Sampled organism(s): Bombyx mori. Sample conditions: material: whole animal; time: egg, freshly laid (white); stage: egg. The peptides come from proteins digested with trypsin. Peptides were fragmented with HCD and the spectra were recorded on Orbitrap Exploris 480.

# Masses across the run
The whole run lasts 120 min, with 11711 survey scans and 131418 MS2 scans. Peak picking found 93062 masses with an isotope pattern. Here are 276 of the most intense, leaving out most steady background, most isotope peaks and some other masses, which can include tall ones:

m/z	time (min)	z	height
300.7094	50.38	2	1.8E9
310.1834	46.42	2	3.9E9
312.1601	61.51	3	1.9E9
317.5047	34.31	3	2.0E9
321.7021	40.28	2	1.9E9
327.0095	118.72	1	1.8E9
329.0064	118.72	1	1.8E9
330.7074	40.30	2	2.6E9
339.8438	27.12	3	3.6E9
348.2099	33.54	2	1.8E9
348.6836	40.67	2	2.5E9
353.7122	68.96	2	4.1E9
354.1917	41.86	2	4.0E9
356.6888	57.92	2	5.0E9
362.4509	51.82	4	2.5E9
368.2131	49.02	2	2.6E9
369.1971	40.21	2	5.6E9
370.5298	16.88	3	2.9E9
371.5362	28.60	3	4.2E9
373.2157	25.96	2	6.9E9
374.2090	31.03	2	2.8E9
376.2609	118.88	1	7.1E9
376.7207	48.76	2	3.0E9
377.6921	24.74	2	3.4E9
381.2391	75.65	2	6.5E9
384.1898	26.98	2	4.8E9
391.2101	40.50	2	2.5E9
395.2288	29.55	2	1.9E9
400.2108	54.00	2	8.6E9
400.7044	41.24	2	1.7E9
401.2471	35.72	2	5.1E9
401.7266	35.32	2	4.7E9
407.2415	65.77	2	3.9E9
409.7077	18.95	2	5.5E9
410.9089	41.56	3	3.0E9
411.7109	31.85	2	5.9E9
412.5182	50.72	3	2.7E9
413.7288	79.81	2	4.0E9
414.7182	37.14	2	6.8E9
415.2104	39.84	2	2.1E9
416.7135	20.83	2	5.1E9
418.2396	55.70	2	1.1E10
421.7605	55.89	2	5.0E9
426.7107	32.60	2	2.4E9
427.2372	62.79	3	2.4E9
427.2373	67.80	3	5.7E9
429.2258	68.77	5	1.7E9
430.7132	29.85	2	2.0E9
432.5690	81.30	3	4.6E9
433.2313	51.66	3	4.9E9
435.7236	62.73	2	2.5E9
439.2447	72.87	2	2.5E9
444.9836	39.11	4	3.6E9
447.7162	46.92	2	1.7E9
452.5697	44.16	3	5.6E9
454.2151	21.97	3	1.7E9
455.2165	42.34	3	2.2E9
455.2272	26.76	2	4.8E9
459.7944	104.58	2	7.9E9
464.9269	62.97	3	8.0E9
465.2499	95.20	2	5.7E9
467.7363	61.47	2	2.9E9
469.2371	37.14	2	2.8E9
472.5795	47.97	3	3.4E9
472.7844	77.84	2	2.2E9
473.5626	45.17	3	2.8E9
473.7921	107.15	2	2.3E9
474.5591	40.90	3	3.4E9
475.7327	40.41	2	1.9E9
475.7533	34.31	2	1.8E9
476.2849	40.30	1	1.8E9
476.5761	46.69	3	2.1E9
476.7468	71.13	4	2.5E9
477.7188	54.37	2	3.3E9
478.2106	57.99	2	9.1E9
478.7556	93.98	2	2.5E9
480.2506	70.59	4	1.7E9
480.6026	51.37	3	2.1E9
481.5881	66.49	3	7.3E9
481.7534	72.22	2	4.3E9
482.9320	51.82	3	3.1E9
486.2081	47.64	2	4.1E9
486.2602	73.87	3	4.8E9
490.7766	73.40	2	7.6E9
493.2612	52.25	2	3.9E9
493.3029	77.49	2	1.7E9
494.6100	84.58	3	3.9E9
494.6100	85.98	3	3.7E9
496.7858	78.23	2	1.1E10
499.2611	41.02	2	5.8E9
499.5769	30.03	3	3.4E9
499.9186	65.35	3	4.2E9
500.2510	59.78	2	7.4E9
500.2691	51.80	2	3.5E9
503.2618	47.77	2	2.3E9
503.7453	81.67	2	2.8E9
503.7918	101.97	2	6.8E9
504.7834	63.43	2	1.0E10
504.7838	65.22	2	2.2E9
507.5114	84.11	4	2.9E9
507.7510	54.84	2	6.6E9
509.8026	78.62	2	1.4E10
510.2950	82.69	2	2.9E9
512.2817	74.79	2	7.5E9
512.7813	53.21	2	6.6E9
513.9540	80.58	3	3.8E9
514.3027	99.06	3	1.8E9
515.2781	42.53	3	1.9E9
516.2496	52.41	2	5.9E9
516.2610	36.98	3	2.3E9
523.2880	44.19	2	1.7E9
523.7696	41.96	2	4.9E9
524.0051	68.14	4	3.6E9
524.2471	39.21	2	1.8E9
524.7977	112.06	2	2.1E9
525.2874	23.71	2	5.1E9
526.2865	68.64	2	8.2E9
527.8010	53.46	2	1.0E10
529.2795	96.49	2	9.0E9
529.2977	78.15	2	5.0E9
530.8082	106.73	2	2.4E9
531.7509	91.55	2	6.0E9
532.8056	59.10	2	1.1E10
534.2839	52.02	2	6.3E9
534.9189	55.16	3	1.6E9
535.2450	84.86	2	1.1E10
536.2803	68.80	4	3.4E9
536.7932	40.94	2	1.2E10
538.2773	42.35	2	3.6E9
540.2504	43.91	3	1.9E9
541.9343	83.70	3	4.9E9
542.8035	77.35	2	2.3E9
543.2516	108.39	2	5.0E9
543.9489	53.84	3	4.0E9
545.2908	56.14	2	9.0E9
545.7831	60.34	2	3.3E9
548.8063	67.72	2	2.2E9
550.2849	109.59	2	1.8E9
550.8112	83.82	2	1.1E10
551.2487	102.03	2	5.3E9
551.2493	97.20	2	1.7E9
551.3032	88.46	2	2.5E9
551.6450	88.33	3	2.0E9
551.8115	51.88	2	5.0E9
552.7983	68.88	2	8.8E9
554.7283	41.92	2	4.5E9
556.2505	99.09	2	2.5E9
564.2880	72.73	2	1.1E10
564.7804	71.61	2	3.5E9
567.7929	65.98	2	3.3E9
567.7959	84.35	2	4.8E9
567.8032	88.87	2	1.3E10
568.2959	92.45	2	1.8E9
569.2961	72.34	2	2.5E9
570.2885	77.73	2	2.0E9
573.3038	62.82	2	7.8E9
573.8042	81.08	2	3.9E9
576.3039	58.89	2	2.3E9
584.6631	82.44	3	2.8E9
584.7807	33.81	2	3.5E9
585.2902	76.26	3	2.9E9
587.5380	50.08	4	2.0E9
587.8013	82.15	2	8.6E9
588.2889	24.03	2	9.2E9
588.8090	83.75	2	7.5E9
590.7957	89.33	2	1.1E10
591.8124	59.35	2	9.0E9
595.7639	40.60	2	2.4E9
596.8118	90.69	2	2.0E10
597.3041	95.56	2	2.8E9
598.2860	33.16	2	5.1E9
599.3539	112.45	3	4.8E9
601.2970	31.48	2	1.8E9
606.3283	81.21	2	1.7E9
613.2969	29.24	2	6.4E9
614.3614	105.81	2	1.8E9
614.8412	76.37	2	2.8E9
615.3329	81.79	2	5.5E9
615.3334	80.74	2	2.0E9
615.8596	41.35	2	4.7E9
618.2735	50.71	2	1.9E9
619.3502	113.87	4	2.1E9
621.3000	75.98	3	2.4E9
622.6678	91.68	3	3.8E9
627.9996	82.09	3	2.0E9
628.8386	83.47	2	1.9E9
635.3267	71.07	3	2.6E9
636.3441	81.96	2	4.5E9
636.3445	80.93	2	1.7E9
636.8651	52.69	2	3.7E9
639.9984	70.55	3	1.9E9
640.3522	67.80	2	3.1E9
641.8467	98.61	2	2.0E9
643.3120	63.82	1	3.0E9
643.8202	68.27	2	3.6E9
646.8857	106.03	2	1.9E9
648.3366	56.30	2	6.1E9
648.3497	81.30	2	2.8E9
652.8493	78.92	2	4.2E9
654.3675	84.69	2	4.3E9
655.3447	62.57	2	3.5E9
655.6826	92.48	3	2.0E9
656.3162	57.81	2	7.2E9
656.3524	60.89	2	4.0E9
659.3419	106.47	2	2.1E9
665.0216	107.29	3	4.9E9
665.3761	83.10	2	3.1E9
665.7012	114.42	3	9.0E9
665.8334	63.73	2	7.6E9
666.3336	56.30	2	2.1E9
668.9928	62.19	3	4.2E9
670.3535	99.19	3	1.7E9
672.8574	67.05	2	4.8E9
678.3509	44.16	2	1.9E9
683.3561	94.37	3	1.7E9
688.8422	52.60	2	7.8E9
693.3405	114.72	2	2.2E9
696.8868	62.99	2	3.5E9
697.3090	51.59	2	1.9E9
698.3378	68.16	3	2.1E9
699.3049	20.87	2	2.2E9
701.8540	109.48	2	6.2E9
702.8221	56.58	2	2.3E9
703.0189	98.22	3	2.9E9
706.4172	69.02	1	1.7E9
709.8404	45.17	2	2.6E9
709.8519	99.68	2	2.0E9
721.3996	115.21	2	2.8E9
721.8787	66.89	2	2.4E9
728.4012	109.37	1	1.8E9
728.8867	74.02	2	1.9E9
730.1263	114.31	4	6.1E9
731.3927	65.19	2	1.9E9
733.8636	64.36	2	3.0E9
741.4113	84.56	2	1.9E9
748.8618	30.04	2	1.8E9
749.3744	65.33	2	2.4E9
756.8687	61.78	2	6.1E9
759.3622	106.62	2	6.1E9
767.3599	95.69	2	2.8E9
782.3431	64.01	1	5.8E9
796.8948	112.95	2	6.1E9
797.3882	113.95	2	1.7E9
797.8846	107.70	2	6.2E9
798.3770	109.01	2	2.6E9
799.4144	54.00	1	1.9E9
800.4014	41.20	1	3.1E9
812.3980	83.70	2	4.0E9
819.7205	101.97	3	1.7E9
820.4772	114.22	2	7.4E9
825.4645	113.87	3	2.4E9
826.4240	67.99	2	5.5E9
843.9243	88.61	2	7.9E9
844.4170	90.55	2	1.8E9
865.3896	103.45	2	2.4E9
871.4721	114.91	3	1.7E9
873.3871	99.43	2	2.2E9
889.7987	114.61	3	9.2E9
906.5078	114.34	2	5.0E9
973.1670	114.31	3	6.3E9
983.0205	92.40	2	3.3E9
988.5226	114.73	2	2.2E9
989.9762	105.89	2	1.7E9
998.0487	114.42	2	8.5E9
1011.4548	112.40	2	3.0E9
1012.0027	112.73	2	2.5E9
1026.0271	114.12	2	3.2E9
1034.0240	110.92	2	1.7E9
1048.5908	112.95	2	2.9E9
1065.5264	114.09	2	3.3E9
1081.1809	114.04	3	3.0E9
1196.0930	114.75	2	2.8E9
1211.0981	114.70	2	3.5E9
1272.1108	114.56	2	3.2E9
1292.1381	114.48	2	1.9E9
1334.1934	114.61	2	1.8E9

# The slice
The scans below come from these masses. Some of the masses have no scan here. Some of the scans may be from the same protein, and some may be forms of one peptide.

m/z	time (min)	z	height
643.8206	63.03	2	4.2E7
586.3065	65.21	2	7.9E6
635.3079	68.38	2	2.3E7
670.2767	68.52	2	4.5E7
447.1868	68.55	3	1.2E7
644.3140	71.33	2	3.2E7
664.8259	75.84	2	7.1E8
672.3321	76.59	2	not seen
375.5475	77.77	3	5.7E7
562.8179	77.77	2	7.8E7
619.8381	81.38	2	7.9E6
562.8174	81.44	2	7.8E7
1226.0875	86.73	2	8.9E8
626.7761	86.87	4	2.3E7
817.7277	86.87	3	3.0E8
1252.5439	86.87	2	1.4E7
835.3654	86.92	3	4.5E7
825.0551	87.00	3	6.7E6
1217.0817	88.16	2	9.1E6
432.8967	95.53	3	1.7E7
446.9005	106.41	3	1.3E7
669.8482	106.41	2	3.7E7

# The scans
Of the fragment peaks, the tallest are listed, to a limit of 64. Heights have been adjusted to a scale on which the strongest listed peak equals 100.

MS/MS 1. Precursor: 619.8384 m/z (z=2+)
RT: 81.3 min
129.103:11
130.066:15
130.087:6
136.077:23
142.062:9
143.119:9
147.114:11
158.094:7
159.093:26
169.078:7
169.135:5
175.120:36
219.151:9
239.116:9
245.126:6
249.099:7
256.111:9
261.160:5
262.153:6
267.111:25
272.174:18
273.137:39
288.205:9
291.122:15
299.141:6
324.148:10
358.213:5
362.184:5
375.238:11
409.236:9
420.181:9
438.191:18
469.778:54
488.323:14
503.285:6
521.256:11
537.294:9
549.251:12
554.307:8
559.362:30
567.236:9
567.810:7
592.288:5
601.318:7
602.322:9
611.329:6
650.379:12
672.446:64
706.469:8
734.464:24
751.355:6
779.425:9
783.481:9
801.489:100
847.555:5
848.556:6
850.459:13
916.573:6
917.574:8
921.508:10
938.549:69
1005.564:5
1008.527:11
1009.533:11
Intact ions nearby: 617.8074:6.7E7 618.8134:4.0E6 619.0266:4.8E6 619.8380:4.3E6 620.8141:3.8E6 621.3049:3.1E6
Identified fragments: 158.094: y1-NH3, 159.093: imm. W, 175.120: y1, 239.116: internal-HE-CO, 245.126: y2-NH3, 249.099: internal-HE-H2O, 262.153: y2, 267.111: internal-HE, 273.137: a2, 324.148: internal-WH, 358.213: y3-NH3, 375.238: y3, 420.181: b3-H2O, 438.191: b3, 469.778: y8++, 488.323: y4, 554.307: y9-NH3++, 559.362: y5, 567.236: b4, 611.329: prec-NH3++, 672.446: y6, 751.355: b6, 783.481: y7-H2O, 801.489: y7, 938.549: y8
Hits:
1) NWHELAILSR (confidence 99%)
Source protein: Vitellogenin (VG, Q27309)

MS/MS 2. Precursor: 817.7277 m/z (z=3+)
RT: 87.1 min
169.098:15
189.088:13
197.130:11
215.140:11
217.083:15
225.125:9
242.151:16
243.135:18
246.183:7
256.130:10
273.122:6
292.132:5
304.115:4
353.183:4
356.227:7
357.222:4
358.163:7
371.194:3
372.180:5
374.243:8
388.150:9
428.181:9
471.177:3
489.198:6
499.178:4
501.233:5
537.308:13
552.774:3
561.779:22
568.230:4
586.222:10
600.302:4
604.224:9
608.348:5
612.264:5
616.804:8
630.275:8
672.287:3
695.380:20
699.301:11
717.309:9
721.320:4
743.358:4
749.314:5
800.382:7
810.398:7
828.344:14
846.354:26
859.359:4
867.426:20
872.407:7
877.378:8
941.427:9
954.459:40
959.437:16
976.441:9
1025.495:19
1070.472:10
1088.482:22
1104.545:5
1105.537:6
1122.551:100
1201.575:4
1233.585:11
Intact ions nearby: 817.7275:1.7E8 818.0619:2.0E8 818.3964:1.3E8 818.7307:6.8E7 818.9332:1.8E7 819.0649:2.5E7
Identified fragments: 169.098: internal-PA, 189.088: a2, 215.140: internal-LE-CO, 217.083: b2, 225.125: internal-LE-H2O, 242.151: internal-IQ, 243.135: internal-LE, 246.183: y2, 256.130: internal-PAS, 273.122: internal-SGQ, 292.132: internal-YQ, 304.115: b3, 353.183: internal-EIQ-H2O, 358.163: internal-DLE, 371.194: internal-EIQ, 372.180: internal-EIE, 374.243: y3, 388.150: internal-SGQD, 428.181: internal-PASGD, 489.198: b5, 537.308: y4, 552.774: y11-H2O++, 561.779: y11++, 604.224: b6, 608.348: y5, 616.804: y12-H2O++, 695.380: y6, 699.301: b7-H2O, 717.309: b7, 810.398: y7, 828.344: b8-H2O, 846.354: b8, 867.426: y8, 941.427: b9-H2O, 954.459: y9, 959.437: b9, 1025.495: y10, 1070.472: b10-H2O, 1088.482: b10, 1104.545: y11-H2O, 1122.551: y11, 1201.575: b11, 1233.585: y12-NH3
Hits:
1) SESGQDLEIEIQPASGDSAYQVK (confidence 99%)
Source protein: Vitellogenin (VG, Q27309)

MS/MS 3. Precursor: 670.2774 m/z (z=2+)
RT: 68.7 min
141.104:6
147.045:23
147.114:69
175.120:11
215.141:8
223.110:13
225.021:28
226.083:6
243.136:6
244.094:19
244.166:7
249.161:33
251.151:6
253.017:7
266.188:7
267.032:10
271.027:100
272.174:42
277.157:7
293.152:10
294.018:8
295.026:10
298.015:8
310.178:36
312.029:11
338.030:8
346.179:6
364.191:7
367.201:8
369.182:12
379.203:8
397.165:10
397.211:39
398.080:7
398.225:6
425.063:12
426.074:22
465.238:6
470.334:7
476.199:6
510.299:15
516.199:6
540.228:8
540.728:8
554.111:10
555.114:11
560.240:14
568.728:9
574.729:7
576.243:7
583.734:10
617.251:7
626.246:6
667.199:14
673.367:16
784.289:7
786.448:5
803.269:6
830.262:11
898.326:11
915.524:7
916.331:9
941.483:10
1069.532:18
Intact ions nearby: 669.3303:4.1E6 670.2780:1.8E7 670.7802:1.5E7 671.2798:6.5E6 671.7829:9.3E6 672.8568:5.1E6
Identified fragments: 147.114: y1, 226.083: b2-H2O, 244.094: b2, 293.152: y2-NH3, 310.178: y2, 346.179: internal-YIS-H2O, 364.191: internal-YIS, 379.203: y3-H2O, 397.211: y3, 476.199: y7-NH3++, 510.299: y4, 540.228: y8-NH3++, 540.728: y8-NH3++ 13C, 554.111: b4, 667.199: b5, 673.367: y5, 786.448: y6, 830.262: b6
Hits:
1) DQQEIYISYK, carrying an iron(III) ion in place of three protons (+52.911 Da) at an undetermined site (confidence 90%)
Source protein: Vitellogenin (VG, Q27309)

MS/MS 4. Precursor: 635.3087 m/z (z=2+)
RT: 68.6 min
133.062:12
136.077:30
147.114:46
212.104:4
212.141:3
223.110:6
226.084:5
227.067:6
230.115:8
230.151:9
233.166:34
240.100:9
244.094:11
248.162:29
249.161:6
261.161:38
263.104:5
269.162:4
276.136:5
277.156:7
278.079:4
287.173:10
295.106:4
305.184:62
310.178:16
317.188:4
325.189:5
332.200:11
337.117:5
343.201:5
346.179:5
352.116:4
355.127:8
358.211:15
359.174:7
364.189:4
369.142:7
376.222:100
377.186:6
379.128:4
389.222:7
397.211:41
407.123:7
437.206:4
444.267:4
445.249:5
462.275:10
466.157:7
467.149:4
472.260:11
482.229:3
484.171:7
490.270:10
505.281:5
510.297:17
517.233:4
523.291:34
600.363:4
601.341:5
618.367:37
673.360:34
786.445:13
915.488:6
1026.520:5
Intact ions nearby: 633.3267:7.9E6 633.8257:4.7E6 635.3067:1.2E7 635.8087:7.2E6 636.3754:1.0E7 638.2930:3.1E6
Compared with scan 3, the neutral mass is about 69.94 Da lighter. The peaks in common include scan 3's b2, y1, y2, y3, y4, y5 and y6. Moved by the same mass: that scan's b4 to 484.171.
Identified fragments: 136.077: imm. Y, 147.114: y1, 226.084: b2-H2O, 227.067: b2-NH3, 244.094: b2, 310.178: y2, 337.117: b3-H2O, 346.179: internal-YIS-H2O, 355.127: b3, 364.189: internal-YIS, 369.142: internal-QQ(-17.03)E, 397.211: y3, 466.157: b4-H2O, 467.149: b4-NH3, 482.229: internal-QQ(-17.03)EI, 484.171: b4, 510.297: y4, 517.233: internal-Q(-17.03)EIY, 673.360: y5, 786.445: y6, 915.488: y7, 1026.520: y8
Hits:
1) DQQ(-17.03)EIYISYK (confidence 75%)
2) anything else (confidence 25%)
Source protein: Vitellogenin (VG, Q27309), if the peptide is right

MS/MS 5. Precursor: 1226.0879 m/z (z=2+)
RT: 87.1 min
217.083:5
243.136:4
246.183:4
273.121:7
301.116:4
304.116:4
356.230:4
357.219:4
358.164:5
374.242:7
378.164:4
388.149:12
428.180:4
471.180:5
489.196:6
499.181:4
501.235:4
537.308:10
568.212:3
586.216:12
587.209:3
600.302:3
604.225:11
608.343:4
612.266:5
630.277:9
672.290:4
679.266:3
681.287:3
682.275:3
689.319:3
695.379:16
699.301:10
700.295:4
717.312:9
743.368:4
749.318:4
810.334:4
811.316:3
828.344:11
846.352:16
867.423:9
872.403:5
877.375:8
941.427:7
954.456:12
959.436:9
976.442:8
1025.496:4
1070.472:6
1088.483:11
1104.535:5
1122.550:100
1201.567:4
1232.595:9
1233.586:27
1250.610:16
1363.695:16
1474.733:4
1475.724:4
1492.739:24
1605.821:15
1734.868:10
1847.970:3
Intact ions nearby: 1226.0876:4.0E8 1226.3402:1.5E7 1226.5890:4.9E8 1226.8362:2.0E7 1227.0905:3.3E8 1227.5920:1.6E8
The same neutral mass as scan 2, in a different charge state and at about the same time. The peaks in common include that scan's y3, y4, y5, y6, y8, y9, y10 and y11.
Identified fragments: 217.083: b2, 243.136: internal-LE, 246.183: y2, 273.121: internal-SGQ, 301.116: internal-GQD, 304.116: b3, 356.230: y3-H2O, 357.219: y3-NH3, 358.164: internal-DLE, 374.242: y3, 388.149: internal-SGQD, 428.180: internal-PASGD, 489.196: b5, 537.308: y4, 586.216: b6-H2O, 604.225: b6, 608.343: y5, 689.319: a7, 695.379: y6, 699.301: b7-H2O, 717.312: b7, 828.344: b8-H2O, 846.352: b8, 867.423: y8, 941.427: b9-H2O, 954.456: y9, 959.436: b9, 1025.496: y10, 1070.472: b10-H2O, 1088.483: b10, 1104.535: y11-H2O, 1122.550: y11, 1201.567: b11, 1232.595: y12-H2O, 1233.586: y12-NH3, 1250.610: y12, 1363.695: y13, 1474.733: y14-H2O, 1475.724: y14-H2O 13C, 1492.739: y14, 1605.821: y15, 1734.868: y16
Hits:
1) SESGQDLEIEIQPASGDSAYQVK (confidence 99%)
Source protein: Vitellogenin (VG, Q27309)

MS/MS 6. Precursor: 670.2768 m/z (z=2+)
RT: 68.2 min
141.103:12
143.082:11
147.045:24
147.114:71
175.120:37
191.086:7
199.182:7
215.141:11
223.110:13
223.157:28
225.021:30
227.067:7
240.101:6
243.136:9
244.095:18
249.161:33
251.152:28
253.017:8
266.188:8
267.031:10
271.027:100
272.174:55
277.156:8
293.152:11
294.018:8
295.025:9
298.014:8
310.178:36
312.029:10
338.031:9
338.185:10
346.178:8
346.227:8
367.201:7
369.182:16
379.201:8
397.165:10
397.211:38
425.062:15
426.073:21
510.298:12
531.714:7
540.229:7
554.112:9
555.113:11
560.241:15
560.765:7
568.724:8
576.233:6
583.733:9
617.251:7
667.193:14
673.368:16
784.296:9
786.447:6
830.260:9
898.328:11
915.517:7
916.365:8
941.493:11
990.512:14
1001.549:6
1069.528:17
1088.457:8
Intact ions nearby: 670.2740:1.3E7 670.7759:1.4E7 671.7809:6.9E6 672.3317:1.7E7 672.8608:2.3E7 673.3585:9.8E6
The same precursor as scan 3. Shared peaks include that scan's b5, b6, y1, y2, y3, y4, y5 and y6.
Identified fragments: 147.114: y1, 227.067: b2-NH3, 244.095: b2, 293.152: y2-NH3, 310.178: y2, 379.201: y3-H2O, 397.211: y3, 510.298: y4, 554.112: b4, 667.193: b5, 673.368: y5, 786.447: y6, 830.260: b6
Hits:
1) DQQEIYISYK and an iron(III) ion in place of three protons (+52.911 Da), position not fixed by the fragments (confidence 90%)
Source protein: Vitellogenin (VG, Q27309)

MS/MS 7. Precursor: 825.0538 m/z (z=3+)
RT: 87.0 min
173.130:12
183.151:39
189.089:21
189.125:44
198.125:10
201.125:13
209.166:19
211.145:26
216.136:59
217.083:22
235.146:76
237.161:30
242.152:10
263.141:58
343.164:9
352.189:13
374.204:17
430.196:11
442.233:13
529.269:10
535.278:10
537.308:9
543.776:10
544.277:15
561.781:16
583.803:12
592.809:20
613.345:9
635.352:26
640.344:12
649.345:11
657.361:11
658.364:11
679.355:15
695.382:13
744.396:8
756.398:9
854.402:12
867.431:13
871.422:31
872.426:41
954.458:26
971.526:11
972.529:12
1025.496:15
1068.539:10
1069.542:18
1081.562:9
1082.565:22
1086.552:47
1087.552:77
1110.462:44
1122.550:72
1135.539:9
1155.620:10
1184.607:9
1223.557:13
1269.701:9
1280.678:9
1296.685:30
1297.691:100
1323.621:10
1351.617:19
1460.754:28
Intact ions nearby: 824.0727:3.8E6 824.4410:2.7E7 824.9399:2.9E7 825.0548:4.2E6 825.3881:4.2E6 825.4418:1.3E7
Identified fragments: 189.089: a2, 217.083: b2, 537.308: y4, 561.781: y11++, 695.382: y6, 867.431: y8, 954.458: y9, 1025.496: y10, 1110.462: b10, 1122.550: y11, 1223.557: b11, 1323.621: a12, 1351.617: b12
Hits:
1) SESGQDLEIEIQPASGDSAYQVK and a sodium ion in place of a proton (+21.982 Da), position not fixed by the fragments (confidence 40%)
2) anything else (confidence 60%)
Source protein: Vitellogenin (VG, Q27309), if the peptide is right

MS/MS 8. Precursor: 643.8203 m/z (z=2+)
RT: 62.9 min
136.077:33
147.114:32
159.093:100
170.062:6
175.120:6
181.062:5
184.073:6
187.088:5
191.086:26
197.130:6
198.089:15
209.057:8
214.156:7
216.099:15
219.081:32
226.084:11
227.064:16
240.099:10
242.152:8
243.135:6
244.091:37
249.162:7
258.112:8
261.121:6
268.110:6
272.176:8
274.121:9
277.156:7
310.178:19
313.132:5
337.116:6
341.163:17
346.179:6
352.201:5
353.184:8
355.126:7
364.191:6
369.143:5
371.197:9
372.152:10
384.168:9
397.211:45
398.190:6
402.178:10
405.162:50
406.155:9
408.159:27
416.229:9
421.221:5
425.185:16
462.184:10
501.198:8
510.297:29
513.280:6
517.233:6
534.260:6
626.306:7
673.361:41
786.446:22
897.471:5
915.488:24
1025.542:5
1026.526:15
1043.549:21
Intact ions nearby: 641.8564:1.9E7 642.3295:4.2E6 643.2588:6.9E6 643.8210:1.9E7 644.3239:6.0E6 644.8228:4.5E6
Compared with scan 6, the neutral mass is about 52.91 Da lighter. Shared peaks include scan 6's y1, y2, y3, y4, y5 and y6. Moved by the same mass: that scan's b4 to 501.198.
Identified fragments: 136.077: imm. Y, 147.114: y1, 216.099: a2, 226.084: b2-H2O, 240.099: internal-QE-H2O, 243.135: internal-EI, 249.162: internal-IY-CO, 258.112: internal-QE, 277.156: internal-IY, 310.178: y2, 346.179: internal-YIS-H2O, 353.184: internal-QEI-H2O, 355.126: b3-NH3, 364.191: internal-YIS, 371.197: internal-QEI, 372.152: b3, 397.211: y3, 501.198: b4, 510.297: y4, 534.260: internal-QEIY, 673.361: y5, 786.446: y6, 897.471: y7-H2O, 915.488: y7, 1025.542: y8-H2O, 1026.526: y8-NH3, 1043.549: y8
Hits:
1) DQQEIYISYK (confidence 99%)
Source protein: Vitellogenin (VG, Q27309)

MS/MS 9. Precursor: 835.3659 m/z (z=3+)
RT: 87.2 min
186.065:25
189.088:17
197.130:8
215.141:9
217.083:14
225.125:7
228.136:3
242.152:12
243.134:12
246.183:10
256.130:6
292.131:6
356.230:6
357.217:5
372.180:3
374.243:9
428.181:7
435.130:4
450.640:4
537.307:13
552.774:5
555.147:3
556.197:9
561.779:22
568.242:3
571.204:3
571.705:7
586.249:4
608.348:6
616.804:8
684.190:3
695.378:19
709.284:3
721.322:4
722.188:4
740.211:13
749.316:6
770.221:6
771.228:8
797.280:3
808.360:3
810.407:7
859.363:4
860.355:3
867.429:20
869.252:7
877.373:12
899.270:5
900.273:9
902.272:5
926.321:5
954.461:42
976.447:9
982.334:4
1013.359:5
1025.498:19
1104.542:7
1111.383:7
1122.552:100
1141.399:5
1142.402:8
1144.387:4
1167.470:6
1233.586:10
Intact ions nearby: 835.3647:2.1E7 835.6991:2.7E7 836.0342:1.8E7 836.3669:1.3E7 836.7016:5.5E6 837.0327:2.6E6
Against scan 2, this peptide measures about 52.91 Da heavier. Shared peaks include that scan's y5, y6, y7, y8, y9, y10, y11 and y11++. Shifted by that mass: scan 2's b7 to 770.221, b8 to 899.270, b10 to 1141.399.
Identified fragments: 189.088: a2, 215.141: internal-LE-CO, 217.083: b2, 225.125: internal-LE-H2O, 228.136: internal-QV, 242.152: internal-IQ, 243.134: internal-LE, 246.183: y2, 256.130: internal-PAS, 292.131: internal-YQ, 356.230: y3-H2O, 357.217: y3-NH3, 372.180: internal-EIE, 374.243: y3, 428.181: internal-PASGD, 537.307: y4, 552.774: y11-H2O++, 561.779: y11++, 608.348: y5, 616.804: y12-H2O++, 695.378: y6, 770.221: b7, 810.407: y7, 867.429: y8, 899.270: b8, 954.461: y9, 1025.498: y10, 1104.542: y11-H2O, 1122.552: y11, 1141.399: b10, 1233.586: y12-NH3
Hits:
1) SESGQDLEIEIQPASGDSAYQVK with an iron(III) ion in place of three protons (+52.911 Da); the site is not settled (confidence 90%)
Source protein: Vitellogenin (VG, Q27309)

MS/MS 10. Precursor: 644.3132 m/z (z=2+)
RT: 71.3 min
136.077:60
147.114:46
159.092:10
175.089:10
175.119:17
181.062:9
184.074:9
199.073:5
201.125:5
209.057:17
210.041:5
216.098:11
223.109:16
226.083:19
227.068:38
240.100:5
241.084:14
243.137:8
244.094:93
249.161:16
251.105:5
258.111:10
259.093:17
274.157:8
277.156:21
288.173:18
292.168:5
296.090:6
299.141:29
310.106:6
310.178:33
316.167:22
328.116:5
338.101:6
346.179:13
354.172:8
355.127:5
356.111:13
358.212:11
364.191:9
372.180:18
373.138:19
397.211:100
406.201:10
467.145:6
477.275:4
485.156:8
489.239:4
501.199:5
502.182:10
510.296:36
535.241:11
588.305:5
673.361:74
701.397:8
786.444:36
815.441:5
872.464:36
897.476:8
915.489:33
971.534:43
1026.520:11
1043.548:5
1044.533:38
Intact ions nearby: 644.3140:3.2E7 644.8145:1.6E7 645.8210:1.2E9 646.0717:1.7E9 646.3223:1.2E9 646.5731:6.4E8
Relative to scan 8, this peptide measures about 0.99 Da heavier. Recurring here: scan 8's y1, y2, y3, y4, y5, y6 and y7. Shifted by that mass: that scan's b3 to 373.138, b4 to 502.182, y8 to 1044.533.
Identified fragments: 136.077: imm. Y, 147.114: y1, 201.125: internal-IS, 216.098: a2, 223.109: internal-SY-CO, 226.083: b2-H2O, 227.068: b2-NH3, 241.084: internal-Q(+0.98)E-H2O, 243.137: internal-EI, 244.094: b2, 249.161: internal-IY-CO, 251.105: internal-SY, 258.111: internal-QQ(+0.98), 259.093: internal-Q(+0.98)E, 277.156: internal-IY, 292.168: y2-H2O, 310.178: y2, 346.179: internal-YIS-H2O, 355.127: b3-H2O, 356.111: b3-NH3, 364.191: internal-YIS, 372.180: internal-Q(+0.98)EI, 373.138: b3, 397.211: y3, 406.201: internal-EIY, 477.275: internal-IYIS, 485.156: b4-NH3, 502.182: b4, 510.296: y4, 535.241: internal-Q(+0.98)EIY, 673.361: y5, 786.444: y6, 897.476: y7-H2O, 915.489: y7, 1026.520: y8-H2O, 1044.533: y8
Hits:
1) DQQ(+0.98)EIYISYK (confidence 99%)
Source protein: Vitellogenin (VG, Q27309)

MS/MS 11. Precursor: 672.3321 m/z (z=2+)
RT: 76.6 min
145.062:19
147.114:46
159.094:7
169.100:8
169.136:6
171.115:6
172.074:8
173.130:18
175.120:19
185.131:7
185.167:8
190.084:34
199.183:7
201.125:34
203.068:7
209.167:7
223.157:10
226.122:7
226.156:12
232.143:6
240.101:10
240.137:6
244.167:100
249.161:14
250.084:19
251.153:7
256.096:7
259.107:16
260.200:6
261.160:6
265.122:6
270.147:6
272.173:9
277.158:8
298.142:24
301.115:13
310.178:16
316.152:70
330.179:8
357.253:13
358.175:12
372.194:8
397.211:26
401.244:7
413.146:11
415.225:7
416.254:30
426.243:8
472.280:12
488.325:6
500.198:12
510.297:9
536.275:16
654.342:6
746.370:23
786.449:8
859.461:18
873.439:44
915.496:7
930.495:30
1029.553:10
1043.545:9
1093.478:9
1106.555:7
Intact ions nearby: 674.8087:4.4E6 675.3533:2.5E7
Compared with scan 8, this peptide measures about 57.02 Da heavier. The peaks in common include that scan's y1, y2, y3, y4, y6, y7 and y8.
Identified fragments: 145.062: a1, 147.114: y1, 301.115: b2, 310.178: y2, 397.211: y3, 510.297: y4, 786.449: y6, 915.496: y7, 1043.545: y8
Hits:
1) (+57.02)-DQQEIYISYK (confidence 50%)
2) D(+57.02)QQEIYISYK (confidence 20%)
3) anything else (confidence 30%)
Too few site-determining ions to place the modification firmly.
Source protein: Vitellogenin (VG, Q27309), if the peptide is right

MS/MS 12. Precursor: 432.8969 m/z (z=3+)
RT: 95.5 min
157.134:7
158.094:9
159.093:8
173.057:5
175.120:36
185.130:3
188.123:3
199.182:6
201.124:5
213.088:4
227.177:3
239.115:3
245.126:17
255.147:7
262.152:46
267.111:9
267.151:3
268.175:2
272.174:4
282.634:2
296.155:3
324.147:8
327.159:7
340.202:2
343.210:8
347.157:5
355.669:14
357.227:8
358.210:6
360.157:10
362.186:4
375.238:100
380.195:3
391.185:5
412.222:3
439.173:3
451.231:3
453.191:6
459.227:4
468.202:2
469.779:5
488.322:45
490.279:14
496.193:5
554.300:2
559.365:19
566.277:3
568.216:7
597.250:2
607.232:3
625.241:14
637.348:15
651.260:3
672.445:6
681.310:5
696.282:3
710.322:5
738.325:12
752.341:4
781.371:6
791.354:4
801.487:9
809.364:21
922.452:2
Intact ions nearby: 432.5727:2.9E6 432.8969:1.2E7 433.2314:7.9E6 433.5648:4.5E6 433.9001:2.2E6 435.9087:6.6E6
Compared with scan 1, this peptide measures about 58.01 Da heavier. Recurring here: that scan's y1, y2, y3, y4, y5, y6, y7 and y8++. Moved by the same mass: scan 1's b3 to 496.193 (b4 here), b4 to 625.241 (b5 here), b6 to 809.364 (b7 here).
Identified fragments: 157.134: internal-LA-CO, 158.094: y1-NH3, 159.093: imm. W, 173.057: b2, 175.120: y1, 185.130: internal-LA, 188.123: y3++, 199.182: internal-IL-CO, 201.124: internal-LS, 227.177: internal-IL, 239.115: internal-HE-CO, 245.126: y2-NH3, 262.152: y2, 267.111: internal-HE, 296.155: internal-WH-CO, 324.147: internal-WH, 357.227: y3-H2O, 358.210: y3-NH3, 362.186: internal-HEL-H2O, 375.238: y3, 380.195: internal-HEL, 439.173: internal-N(+0.98)WH, 451.231: internal-HELA, 453.191: internal-WHE, 468.202: a4, 469.779: y8++, 488.322: y4, 496.193: b4, 554.300: y9-NH3++, 559.365: y5, 566.277: internal-WHEL, 568.216: internal-N(+0.98)WHE, 597.250: a5, 607.232: b5-H2O, 625.241: b5, 672.445: y6, 738.325: b6, 781.371: a7, 791.354: b7-H2O, 801.487: y7, 809.364: b7, 922.452: b8
Hits:
1) GN(+0.98)WHELAILSR (confidence 98%)
Source protein: Vitellogenin (VG, Q27309)

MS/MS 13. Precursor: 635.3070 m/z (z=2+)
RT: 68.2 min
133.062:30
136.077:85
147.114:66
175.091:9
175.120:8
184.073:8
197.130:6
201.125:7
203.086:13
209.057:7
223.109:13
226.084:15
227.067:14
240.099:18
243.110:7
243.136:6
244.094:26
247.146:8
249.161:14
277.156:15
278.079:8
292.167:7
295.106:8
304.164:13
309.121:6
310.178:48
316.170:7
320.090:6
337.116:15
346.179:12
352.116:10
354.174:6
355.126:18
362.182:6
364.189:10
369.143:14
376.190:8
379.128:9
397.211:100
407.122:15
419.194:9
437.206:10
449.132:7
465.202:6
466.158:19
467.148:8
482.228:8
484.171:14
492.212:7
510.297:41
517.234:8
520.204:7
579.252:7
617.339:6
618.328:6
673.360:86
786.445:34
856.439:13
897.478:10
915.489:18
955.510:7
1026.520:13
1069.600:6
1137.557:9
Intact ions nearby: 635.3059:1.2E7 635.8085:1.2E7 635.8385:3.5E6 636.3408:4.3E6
Relative to scan 8, the neutral mass is about 17.03 Da lighter. The peaks in common include that scan's y1, y2, y3, y4, y5, y6 and y7. Moved by the same mass: that scan's b3 to 355.126, b4 to 484.171, y8 to 1026.520.
Identified fragments: 136.077: imm. Y, 147.114: y1, 201.125: internal-IS, 226.084: b2-H2O, 227.067: b2-NH3, 240.099: internal-QQ(-17.03), 243.136: internal-EI, 244.094: b2, 249.161: internal-IY-CO, 277.156: internal-IY, 292.167: y2-H2O, 310.178: y2, 337.116: b3-H2O, 346.179: internal-YIS-H2O, 355.126: b3, 364.189: internal-YIS, 369.143: internal-QQ(-17.03)E, 397.211: y3, 466.158: b4-H2O, 467.148: b4-NH3, 482.228: internal-QQ(-17.03)EI, 484.171: b4, 510.297: y4, 517.234: internal-Q(-17.03)EIY, 673.360: y5, 786.445: y6, 897.478: y7-H2O, 915.489: y7, 1026.520: y8, 1137.557: y9-NH3
Hits:
1) DQQ(-17.03)EIYISYK (confidence 75%)
2) anything else (confidence 25%)
Source protein: Vitellogenin (VG, Q27309), if the peptide is right

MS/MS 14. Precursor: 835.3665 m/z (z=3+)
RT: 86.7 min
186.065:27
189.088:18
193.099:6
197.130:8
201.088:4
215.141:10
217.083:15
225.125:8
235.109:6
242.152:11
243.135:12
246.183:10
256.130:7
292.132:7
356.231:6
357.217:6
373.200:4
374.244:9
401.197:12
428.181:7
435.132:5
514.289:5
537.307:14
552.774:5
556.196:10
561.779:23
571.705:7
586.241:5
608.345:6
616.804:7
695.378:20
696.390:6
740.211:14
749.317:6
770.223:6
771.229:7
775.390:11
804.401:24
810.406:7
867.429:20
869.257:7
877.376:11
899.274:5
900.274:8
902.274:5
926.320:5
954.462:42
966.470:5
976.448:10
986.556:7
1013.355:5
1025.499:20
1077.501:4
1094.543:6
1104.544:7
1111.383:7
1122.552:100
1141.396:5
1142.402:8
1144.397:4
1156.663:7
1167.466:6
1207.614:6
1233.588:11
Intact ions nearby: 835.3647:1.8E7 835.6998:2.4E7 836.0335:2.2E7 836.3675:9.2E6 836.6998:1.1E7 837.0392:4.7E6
Same precursor as scan 9. Recurring here: that scan's y5, y6, y7, y8, y9, y10, y11 and y11++.
Identified fragments: 189.088: a2, 215.141: internal-LE-CO, 217.083: b2, 225.125: internal-LE-H2O, 235.109: internal-AY, 242.152: internal-IQ, 243.135: internal-LE, 246.183: y2, 256.130: internal-PAS, 292.132: internal-YQ, 356.231: y3-H2O, 357.217: y3-NH3, 374.244: y3, 428.181: internal-PASGD, 537.307: y4, 552.774: y11-H2O++, 561.779: y11++, 608.345: y5, 616.804: y12-H2O++, 695.378: y6, 770.223: b7, 810.406: y7, 867.429: y8, 899.274: b8, 954.462: y9, 1025.499: y10, 1104.544: y11-H2O, 1122.552: y11, 1141.396: b10, 1233.588: y12-NH3
Hits:
1) SESGQDLEIEIQPASGDSAYQVK + an iron(III) ion in place of three protons (+52.911 Da) (site open) (confidence 90%)
Source protein: Vitellogenin (VG, Q27309)

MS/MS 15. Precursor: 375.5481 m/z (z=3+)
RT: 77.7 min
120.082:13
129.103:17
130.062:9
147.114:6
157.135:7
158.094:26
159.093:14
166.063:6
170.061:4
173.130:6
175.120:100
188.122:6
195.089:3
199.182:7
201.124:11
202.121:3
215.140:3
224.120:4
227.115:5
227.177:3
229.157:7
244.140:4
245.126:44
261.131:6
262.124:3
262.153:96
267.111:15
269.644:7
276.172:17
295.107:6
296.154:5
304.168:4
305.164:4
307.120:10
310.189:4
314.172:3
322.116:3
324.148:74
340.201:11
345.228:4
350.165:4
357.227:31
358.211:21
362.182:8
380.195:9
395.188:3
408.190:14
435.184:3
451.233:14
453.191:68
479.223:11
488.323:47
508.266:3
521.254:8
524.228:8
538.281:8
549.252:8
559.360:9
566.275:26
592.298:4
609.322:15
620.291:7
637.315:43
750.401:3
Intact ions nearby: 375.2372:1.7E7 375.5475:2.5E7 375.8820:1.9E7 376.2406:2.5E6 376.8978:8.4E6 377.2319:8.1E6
Compared with scan 1, this peptide measures about 114.04 Da lighter. The peaks in common include that scan's y1, y2, y4 and y5. Moved by the same mass: that scan's b3 to 324.148 (b2 here), b4 to 453.191 (b3 here), b6 to 637.315 (b5 here).
Identified fragments: 158.094: y1-NH3, 159.093: imm. W, 173.130: internal-LS-CO, 175.120: y1, 188.122: y3++, 199.182: internal-IL-CO, 201.124: internal-LS, 227.177: internal-IL, 244.140: y2-H2O, 245.126: y2-NH3, 262.153: y2, 267.111: internal-HE, 296.154: a2, 314.172: internal-ELA, 324.148: b2, 357.227: y3-H2O, 358.211: y3-NH3, 362.182: internal-HEL-H2O, 380.195: internal-HEL, 435.184: b3-H2O, 451.233: internal-HELA, 453.191: b3, 488.323: y4, 538.281: a4, 559.360: y5, 566.275: b4, 609.322: a5, 637.315: b5, 750.401: b6
Hits:
1) WHELAILSR (confidence 99%)
Source protein: Vitellogenin (VG, Q27309)

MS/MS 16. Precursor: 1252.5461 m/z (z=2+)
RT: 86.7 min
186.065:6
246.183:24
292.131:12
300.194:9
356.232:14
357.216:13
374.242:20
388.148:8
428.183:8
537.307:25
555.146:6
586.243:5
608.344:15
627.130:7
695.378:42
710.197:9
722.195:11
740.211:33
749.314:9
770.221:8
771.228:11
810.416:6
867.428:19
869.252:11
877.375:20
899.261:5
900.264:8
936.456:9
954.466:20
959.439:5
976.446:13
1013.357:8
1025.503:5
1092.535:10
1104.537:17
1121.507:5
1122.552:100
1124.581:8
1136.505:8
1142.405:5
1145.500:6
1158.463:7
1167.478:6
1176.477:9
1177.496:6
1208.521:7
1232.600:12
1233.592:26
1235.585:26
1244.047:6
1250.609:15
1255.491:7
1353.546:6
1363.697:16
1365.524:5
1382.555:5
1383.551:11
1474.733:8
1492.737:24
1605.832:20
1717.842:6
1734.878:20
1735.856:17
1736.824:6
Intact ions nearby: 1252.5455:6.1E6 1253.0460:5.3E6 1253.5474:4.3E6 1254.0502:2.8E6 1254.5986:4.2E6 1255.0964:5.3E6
The same neutral mass as scan 14, in a different charge state and at about the same time. A modification may sit on another residue here, which would move the fragments between the two sites. Shared peaks include that scan's y3, y4, y5, y6, y8, y9, y10 and y11.
Identified fragments: 246.183: y2, 292.131: internal-YQ, 356.232: y3-H2O, 357.216: y3-NH3, 374.242: y3, 388.148: internal-SGQD, 428.183: internal-PASGD, 537.307: y4, 608.344: y5, 695.378: y6, 770.221: b7, 867.428: y8, 899.261: b8, 936.456: y9-H2O, 954.466: y9, 1025.503: y10, 1104.537: y11-H2O, 1122.552: y11, 1232.600: y12-H2O, 1233.592: y12-NH3, 1250.609: y12, 1363.697: y13, 1365.524: b12-NH3, 1474.733: y14-H2O, 1492.737: y14, 1605.832: y15, 1717.842: y16-NH3, 1734.878: y16
Hits:
1) SESGQDLEIEIQPASGDSAYQVK and an iron(III) ion in place of three protons (+52.911 Da), position not fixed by the fragments (confidence 90%)
Source protein: Vitellogenin (VG, Q27309)

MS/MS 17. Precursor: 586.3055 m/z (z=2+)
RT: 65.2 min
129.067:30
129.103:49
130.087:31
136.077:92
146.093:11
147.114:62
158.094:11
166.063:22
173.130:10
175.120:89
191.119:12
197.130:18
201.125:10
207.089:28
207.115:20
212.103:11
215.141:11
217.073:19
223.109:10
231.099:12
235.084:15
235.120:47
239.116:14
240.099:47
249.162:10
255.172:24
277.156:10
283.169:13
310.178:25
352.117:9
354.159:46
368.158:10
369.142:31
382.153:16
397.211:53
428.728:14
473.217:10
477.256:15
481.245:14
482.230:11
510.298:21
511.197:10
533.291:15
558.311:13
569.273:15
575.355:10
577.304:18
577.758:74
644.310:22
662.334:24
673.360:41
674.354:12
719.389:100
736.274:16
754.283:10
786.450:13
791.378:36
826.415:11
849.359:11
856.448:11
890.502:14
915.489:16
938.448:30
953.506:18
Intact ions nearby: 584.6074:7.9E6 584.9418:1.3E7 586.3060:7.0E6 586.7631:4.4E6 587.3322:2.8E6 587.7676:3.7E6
Against scan 8, this peptide measures about 115.03 Da lighter. Recurring here: that scan's y1, y2, y3, y4, y5, y6 and y7.
Identified fragments: 129.103: y1-H2O, 130.087: y1-NH3, 136.077: imm. Y, 147.114: y1, 239.116: b2-H2O, 240.099: b2-NH3, 310.178: y2, 368.158: b3-H2O, 369.142: b3-NH3, 397.211: y3, 481.245: b4-H2O, 482.230: b4-NH3, 510.298: y4, 577.304: prec-H2O++, 644.310: b5-H2O, 673.360: y5, 786.450: y6, 915.489: y7
Hits:
1) QQEIYISYK (confidence 99%)
Source protein: Vitellogenin (VG, Q27309)

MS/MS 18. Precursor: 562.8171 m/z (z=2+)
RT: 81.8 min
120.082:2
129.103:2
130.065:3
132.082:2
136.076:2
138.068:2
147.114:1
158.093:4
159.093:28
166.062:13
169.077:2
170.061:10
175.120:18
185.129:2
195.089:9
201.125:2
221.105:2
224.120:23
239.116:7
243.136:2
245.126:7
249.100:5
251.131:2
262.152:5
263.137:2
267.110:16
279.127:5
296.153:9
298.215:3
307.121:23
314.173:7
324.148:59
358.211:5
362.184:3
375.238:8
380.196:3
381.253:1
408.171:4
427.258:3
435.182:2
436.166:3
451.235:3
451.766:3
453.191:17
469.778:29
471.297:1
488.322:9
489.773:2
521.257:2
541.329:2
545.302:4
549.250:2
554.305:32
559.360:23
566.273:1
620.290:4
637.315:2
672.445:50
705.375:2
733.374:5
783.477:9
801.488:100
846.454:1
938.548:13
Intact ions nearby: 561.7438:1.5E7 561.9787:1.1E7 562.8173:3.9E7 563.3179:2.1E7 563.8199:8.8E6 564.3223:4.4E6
Same neutral mass as scan 15, at another charge, but 4 min later. The peaks in common include scan 15's b2, b3, b4, b5, y1, y2, y4 and y5.
Identified fragments: 158.093: y1-NH3, 159.093: imm. W, 175.120: y1, 185.129: internal-LA, 201.125: internal-LS, 239.116: internal-HE-CO, 243.136: internal-EL, 245.126: y2-NH3, 249.100: internal-HE-H2O, 262.152: y2, 267.110: internal-HE, 296.153: a2, 298.215: internal-LAI, 314.173: internal-ELA, 324.148: b2, 358.211: y3-NH3, 362.184: internal-HEL-H2O, 375.238: y3, 380.196: internal-HEL, 427.258: internal-ELAI, 435.182: b3-H2O, 451.235: internal-HELA, 453.191: b3, 469.778: y8++, 471.297: y4-NH3, 488.322: y4, 554.305: prec-NH3++, 559.360: y5, 566.273: b4, 637.315: b5, 672.445: y6, 783.477: y7-H2O, 801.488: y7, 938.548: y8
Hits:
1) WHELAILSR (confidence 99%)
Source protein: Vitellogenin (VG, Q27309)

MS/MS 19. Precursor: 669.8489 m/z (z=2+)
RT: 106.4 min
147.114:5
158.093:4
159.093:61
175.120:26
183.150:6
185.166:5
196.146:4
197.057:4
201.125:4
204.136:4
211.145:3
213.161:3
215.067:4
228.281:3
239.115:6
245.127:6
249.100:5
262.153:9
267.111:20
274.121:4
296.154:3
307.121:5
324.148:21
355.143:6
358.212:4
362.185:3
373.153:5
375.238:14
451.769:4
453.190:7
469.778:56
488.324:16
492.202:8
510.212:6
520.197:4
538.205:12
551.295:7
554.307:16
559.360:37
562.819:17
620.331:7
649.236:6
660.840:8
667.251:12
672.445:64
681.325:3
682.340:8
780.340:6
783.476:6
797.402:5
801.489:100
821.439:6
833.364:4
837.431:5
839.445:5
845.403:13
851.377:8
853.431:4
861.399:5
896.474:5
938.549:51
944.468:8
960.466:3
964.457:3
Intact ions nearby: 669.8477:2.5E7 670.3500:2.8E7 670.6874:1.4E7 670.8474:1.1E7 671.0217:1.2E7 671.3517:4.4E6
Relative to scan 12, this peptide measures about 42.01 Da heavier. Recurring here: that scan's y1, y2, y3, y4, y5, y6, y7 and y8++. Moved by the same mass: scan 12's b6 to 780.340, b7 to 851.377.
Identified fragments: 158.093: y1-NH3, 159.093: imm. W, 175.120: y1, 201.125: internal-LS, 239.115: internal-HE-CO, 245.127: y2-NH3, 249.100: internal-HE-H2O, 262.153: y2, 267.111: internal-HE, 296.154: internal-WH-CO, 324.148: internal-WH, 358.212: y3-NH3, 375.238: y3, 453.190: internal-WHE, 469.778: y8++, 488.324: y4, 554.307: y9-NH3++, 559.360: y5, 562.819: y9++, 660.840: prec-H2O++, 672.445: y6, 780.340: b6, 783.476: y7-H2O, 801.489: y7, 851.377: b7, 938.549: y8
Hits:
1) (+43.01)-GNWHELAILSR (confidence 85%)
2) anything else (confidence 15%)
Source protein: Vitellogenin (VG, Q27309)

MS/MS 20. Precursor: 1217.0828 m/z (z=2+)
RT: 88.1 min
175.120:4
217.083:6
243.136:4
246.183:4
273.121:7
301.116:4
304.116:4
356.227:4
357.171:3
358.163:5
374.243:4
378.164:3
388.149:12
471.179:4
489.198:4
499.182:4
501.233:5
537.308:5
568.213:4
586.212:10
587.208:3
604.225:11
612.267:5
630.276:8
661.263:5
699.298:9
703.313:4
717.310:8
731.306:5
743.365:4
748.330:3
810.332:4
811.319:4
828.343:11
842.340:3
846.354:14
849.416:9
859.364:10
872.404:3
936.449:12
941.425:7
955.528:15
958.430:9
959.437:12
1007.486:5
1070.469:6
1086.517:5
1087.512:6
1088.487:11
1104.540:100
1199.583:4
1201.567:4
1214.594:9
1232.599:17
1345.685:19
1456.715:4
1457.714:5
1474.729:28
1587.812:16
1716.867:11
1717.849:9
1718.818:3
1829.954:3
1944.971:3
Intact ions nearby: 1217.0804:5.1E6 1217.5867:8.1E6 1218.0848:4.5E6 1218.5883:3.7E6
Against scan 5, the neutral mass is about 18.01 Da lighter. The peaks in common include that scan's b7, b8, b9, b10, b11, y2, y3 and y4. Shifted by that mass: that scan's y8 to 849.416, y9 to 936.449, y10 to 1007.486, y11 to 1104.540, y12 to 1232.599.
Identified fragments: 217.083: b2, 243.136: internal-LE, 246.183: y2, 273.121: internal-SGQ, 301.116: internal-GQD, 304.116: b3, 358.163: internal-DLE, 374.243: y3, 388.149: internal-SGQD, 489.198: b5, 537.308: y4, 586.212: b6-H2O, 604.225: b6, 699.298: b7-H2O, 717.310: b7, 828.343: b8-H2O, 846.354: b8, 849.416: y8, 936.449: y9, 941.425: b9-H2O, 959.437: b9, 1007.486: y10, 1070.469: b10-H2O, 1087.512: y11-NH3, 1088.487: b10, 1104.540: y11, 1201.567: b11, 1214.594: y12-H2O, 1232.599: y12, 1345.685: y13, 1456.715: y14-H2O, 1457.714: y14-NH3, 1474.729: y14, 1587.812: y15, 1716.867: y16, 1829.954: y17, 1944.971: y18
Hits:
1) SESGQDLEIEIQPASGD(-18.01)SAYQVK (confidence 55%)
2) SESGQDLEIEIQPASGDS(-18.01)AYQVK (confidence 30%)
3) anything else (confidence 15%)
Too few site-determining ions to place the modification firmly.
Source protein: Vitellogenin (VG, Q27309)

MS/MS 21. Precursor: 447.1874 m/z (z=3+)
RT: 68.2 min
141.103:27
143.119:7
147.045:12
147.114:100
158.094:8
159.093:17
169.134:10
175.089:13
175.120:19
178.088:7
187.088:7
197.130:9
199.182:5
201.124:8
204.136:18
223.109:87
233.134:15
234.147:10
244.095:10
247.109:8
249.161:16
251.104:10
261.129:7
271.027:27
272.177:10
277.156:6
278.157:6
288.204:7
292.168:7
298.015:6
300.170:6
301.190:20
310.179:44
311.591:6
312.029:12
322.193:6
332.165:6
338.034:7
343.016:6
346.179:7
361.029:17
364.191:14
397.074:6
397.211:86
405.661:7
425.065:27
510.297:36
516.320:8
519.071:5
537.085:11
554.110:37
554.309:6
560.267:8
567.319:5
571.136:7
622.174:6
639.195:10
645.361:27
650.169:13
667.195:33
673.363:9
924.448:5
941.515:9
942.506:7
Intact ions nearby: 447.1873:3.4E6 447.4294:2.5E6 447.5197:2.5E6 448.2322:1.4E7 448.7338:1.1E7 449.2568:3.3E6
Same neutral mass as scan 3, at another charge. A modification may sit on another residue here, which would move the fragments between the two sites. Shared peaks include that scan's b4, b5, y1, y2, y3, y4 and y5.
Identified fragments: 147.114: y1, 292.168: y2-H2O, 310.179: y2, 346.179: internal-YIS-H2O, 364.191: internal-YIS, 397.074: a3, 397.211: y3, 425.065: b3, 510.297: y4, 537.085: b4-NH3, 554.110: b4, 639.195: a5, 650.169: b5-NH3, 667.195: b5, 673.363: y5
Hits:
1) DQQEIYISYK plus an iron(III) ion in place of three protons (+52.911 Da), site not determined (confidence 90%)
Source protein: Vitellogenin (VG, Q27309)

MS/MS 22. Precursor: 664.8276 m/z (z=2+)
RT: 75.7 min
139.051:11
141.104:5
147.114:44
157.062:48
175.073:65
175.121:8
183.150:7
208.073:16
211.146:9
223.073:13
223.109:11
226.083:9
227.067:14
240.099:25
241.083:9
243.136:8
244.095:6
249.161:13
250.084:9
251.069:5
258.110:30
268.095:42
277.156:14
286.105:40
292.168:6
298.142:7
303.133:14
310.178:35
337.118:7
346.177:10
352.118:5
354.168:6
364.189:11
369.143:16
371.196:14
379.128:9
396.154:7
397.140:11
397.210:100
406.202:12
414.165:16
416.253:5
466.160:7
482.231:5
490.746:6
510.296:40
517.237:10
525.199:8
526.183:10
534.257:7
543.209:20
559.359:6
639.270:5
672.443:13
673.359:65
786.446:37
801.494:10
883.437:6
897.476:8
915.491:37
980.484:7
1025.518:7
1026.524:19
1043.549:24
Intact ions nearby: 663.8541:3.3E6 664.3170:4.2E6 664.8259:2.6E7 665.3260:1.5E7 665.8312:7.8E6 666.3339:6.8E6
Identified fragments: 147.114: y1, 243.136: internal-EI, 249.161: internal-IY-CO, 258.110: a2, 268.095: b2-H2O, 277.156: internal-IY, 286.105: b2, 292.168: y2-H2O, 310.178: y2, 346.177: internal-YIS-H2O, 364.189: internal-YIS, 371.196: internal-QEI, 396.154: b3-H2O, 397.140: b3-NH3, 397.210: y3, 406.202: internal-EIY, 414.165: b3, 510.296: y4, 525.199: b4-H2O, 526.183: b4-NH3, 534.257: internal-QEIY, 543.209: b4, 639.270: b5-NH3, 673.359: y5, 786.446: y6, 897.476: y7-H2O, 915.491: y7, 1026.524: y8-NH3, 1043.549: y8
Hits:
1) (+42.01)-DQQEIYISYK (confidence 50%)
2) anything else (confidence 50%)
Source protein: Vitellogenin (VG, Q27309), if the peptide is right

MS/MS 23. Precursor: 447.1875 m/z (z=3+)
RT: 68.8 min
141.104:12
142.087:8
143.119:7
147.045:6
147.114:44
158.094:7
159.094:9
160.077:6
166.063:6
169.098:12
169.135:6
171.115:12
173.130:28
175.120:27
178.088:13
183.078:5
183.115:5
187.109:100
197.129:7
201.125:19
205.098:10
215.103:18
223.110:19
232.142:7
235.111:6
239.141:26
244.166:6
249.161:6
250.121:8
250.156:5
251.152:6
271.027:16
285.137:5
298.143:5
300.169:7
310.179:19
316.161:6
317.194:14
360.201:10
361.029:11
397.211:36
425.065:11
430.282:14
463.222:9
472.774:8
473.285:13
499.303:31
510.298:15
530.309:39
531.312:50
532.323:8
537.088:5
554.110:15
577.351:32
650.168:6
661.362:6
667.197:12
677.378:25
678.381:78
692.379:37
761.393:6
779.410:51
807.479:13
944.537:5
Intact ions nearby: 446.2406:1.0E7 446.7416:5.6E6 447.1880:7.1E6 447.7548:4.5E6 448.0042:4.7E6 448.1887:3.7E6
The same precursor as scan 21. Recurring here: scan 21's b3, b4, b5, y1, y2, y3 and y4.
Identified fragments: 147.114: y1, 310.179: y2, 397.211: y3, 425.065: b3, 510.298: y4, 537.088: b4-NH3, 554.110: b4, 650.168: b5-NH3, 667.197: b5
Hits:
1) DQQEIYISYK with an iron(III) ion in place of three protons (+52.911 Da) (unlocalised) (confidence 90%)
Source protein: Vitellogenin (VG, Q27309)

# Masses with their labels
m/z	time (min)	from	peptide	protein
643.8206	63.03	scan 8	DQQEIYISYK	VG
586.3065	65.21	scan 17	QQEIYISYK	VG
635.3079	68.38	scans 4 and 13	DQQ(-17.03)EIYISYK (uncertain)	VG, if the peptide is right
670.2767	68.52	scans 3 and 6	DQQEIYISYK and an iron(III) ion in place of three protons (+52.911 Da), position not fixed by the fragments	VG
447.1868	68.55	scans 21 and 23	DQQEIYISYK with an iron(III) ion in place of three protons (+52.911 Da); the site is not settled	VG
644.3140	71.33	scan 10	DQQ(+0.98)EIYISYK	VG
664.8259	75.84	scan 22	(+42.01)-DQQEIYISYK (only a guess)	VG, if the peptide is right
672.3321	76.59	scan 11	(+57.02)-DQQEIYISYK (uncertain)	VG, if the peptide is right
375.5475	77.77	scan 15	WHELAILSR	VG
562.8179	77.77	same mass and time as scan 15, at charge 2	WHELAILSR	VG
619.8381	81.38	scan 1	NWHELAILSR	VG
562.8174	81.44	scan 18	WHELAILSR	VG
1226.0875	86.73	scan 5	SESGQDLEIEIQPASGDSAYQVK	VG
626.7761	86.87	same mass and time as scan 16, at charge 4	SESGQDLEIEIQPASGDSAYQVK and an iron(III) ion in place of three protons (+52.911 Da), position not fixed by the fragments	VG
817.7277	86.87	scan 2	SESGQDLEIEIQPASGDSAYQVK	VG
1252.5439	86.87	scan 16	SESGQDLEIEIQPASGDSAYQVK + an iron(III) ion in place of three protons (+52.911 Da) (site open)	VG
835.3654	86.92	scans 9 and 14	SESGQDLEIEIQPASGDSAYQVK plus an iron(III) ion in place of three protons (+52.911 Da), site not determined	VG
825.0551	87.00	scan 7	SESGQDLEIEIQPASGDSAYQVK + a sodium ion in place of a proton (+21.982 Da) (site open) (only a guess)	VG, if the peptide is right
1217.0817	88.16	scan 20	SESGQDLEIEIQPASGD(-18.01)SAYQVK (site uncertain)	VG
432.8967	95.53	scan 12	GN(+0.98)WHELAILSR	VG
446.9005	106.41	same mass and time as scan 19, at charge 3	(+43.01)-GNWHELAILSR	VG
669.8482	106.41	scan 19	(+43.01)-GNWHELAILSR	VG

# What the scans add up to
- Scans 1, 2, 3, 5, 6, 8, 9, 10, 12, 14, 15, 16, 17, 18, 19, 20, 21 and 23: 6 peptides of Vitellogenin (VG, Q27309). These scans cover residues 1486-1496 and 1501-1533 of its 1782 residues. Scans 4, 7, 11, 13 and 22 may belong here too.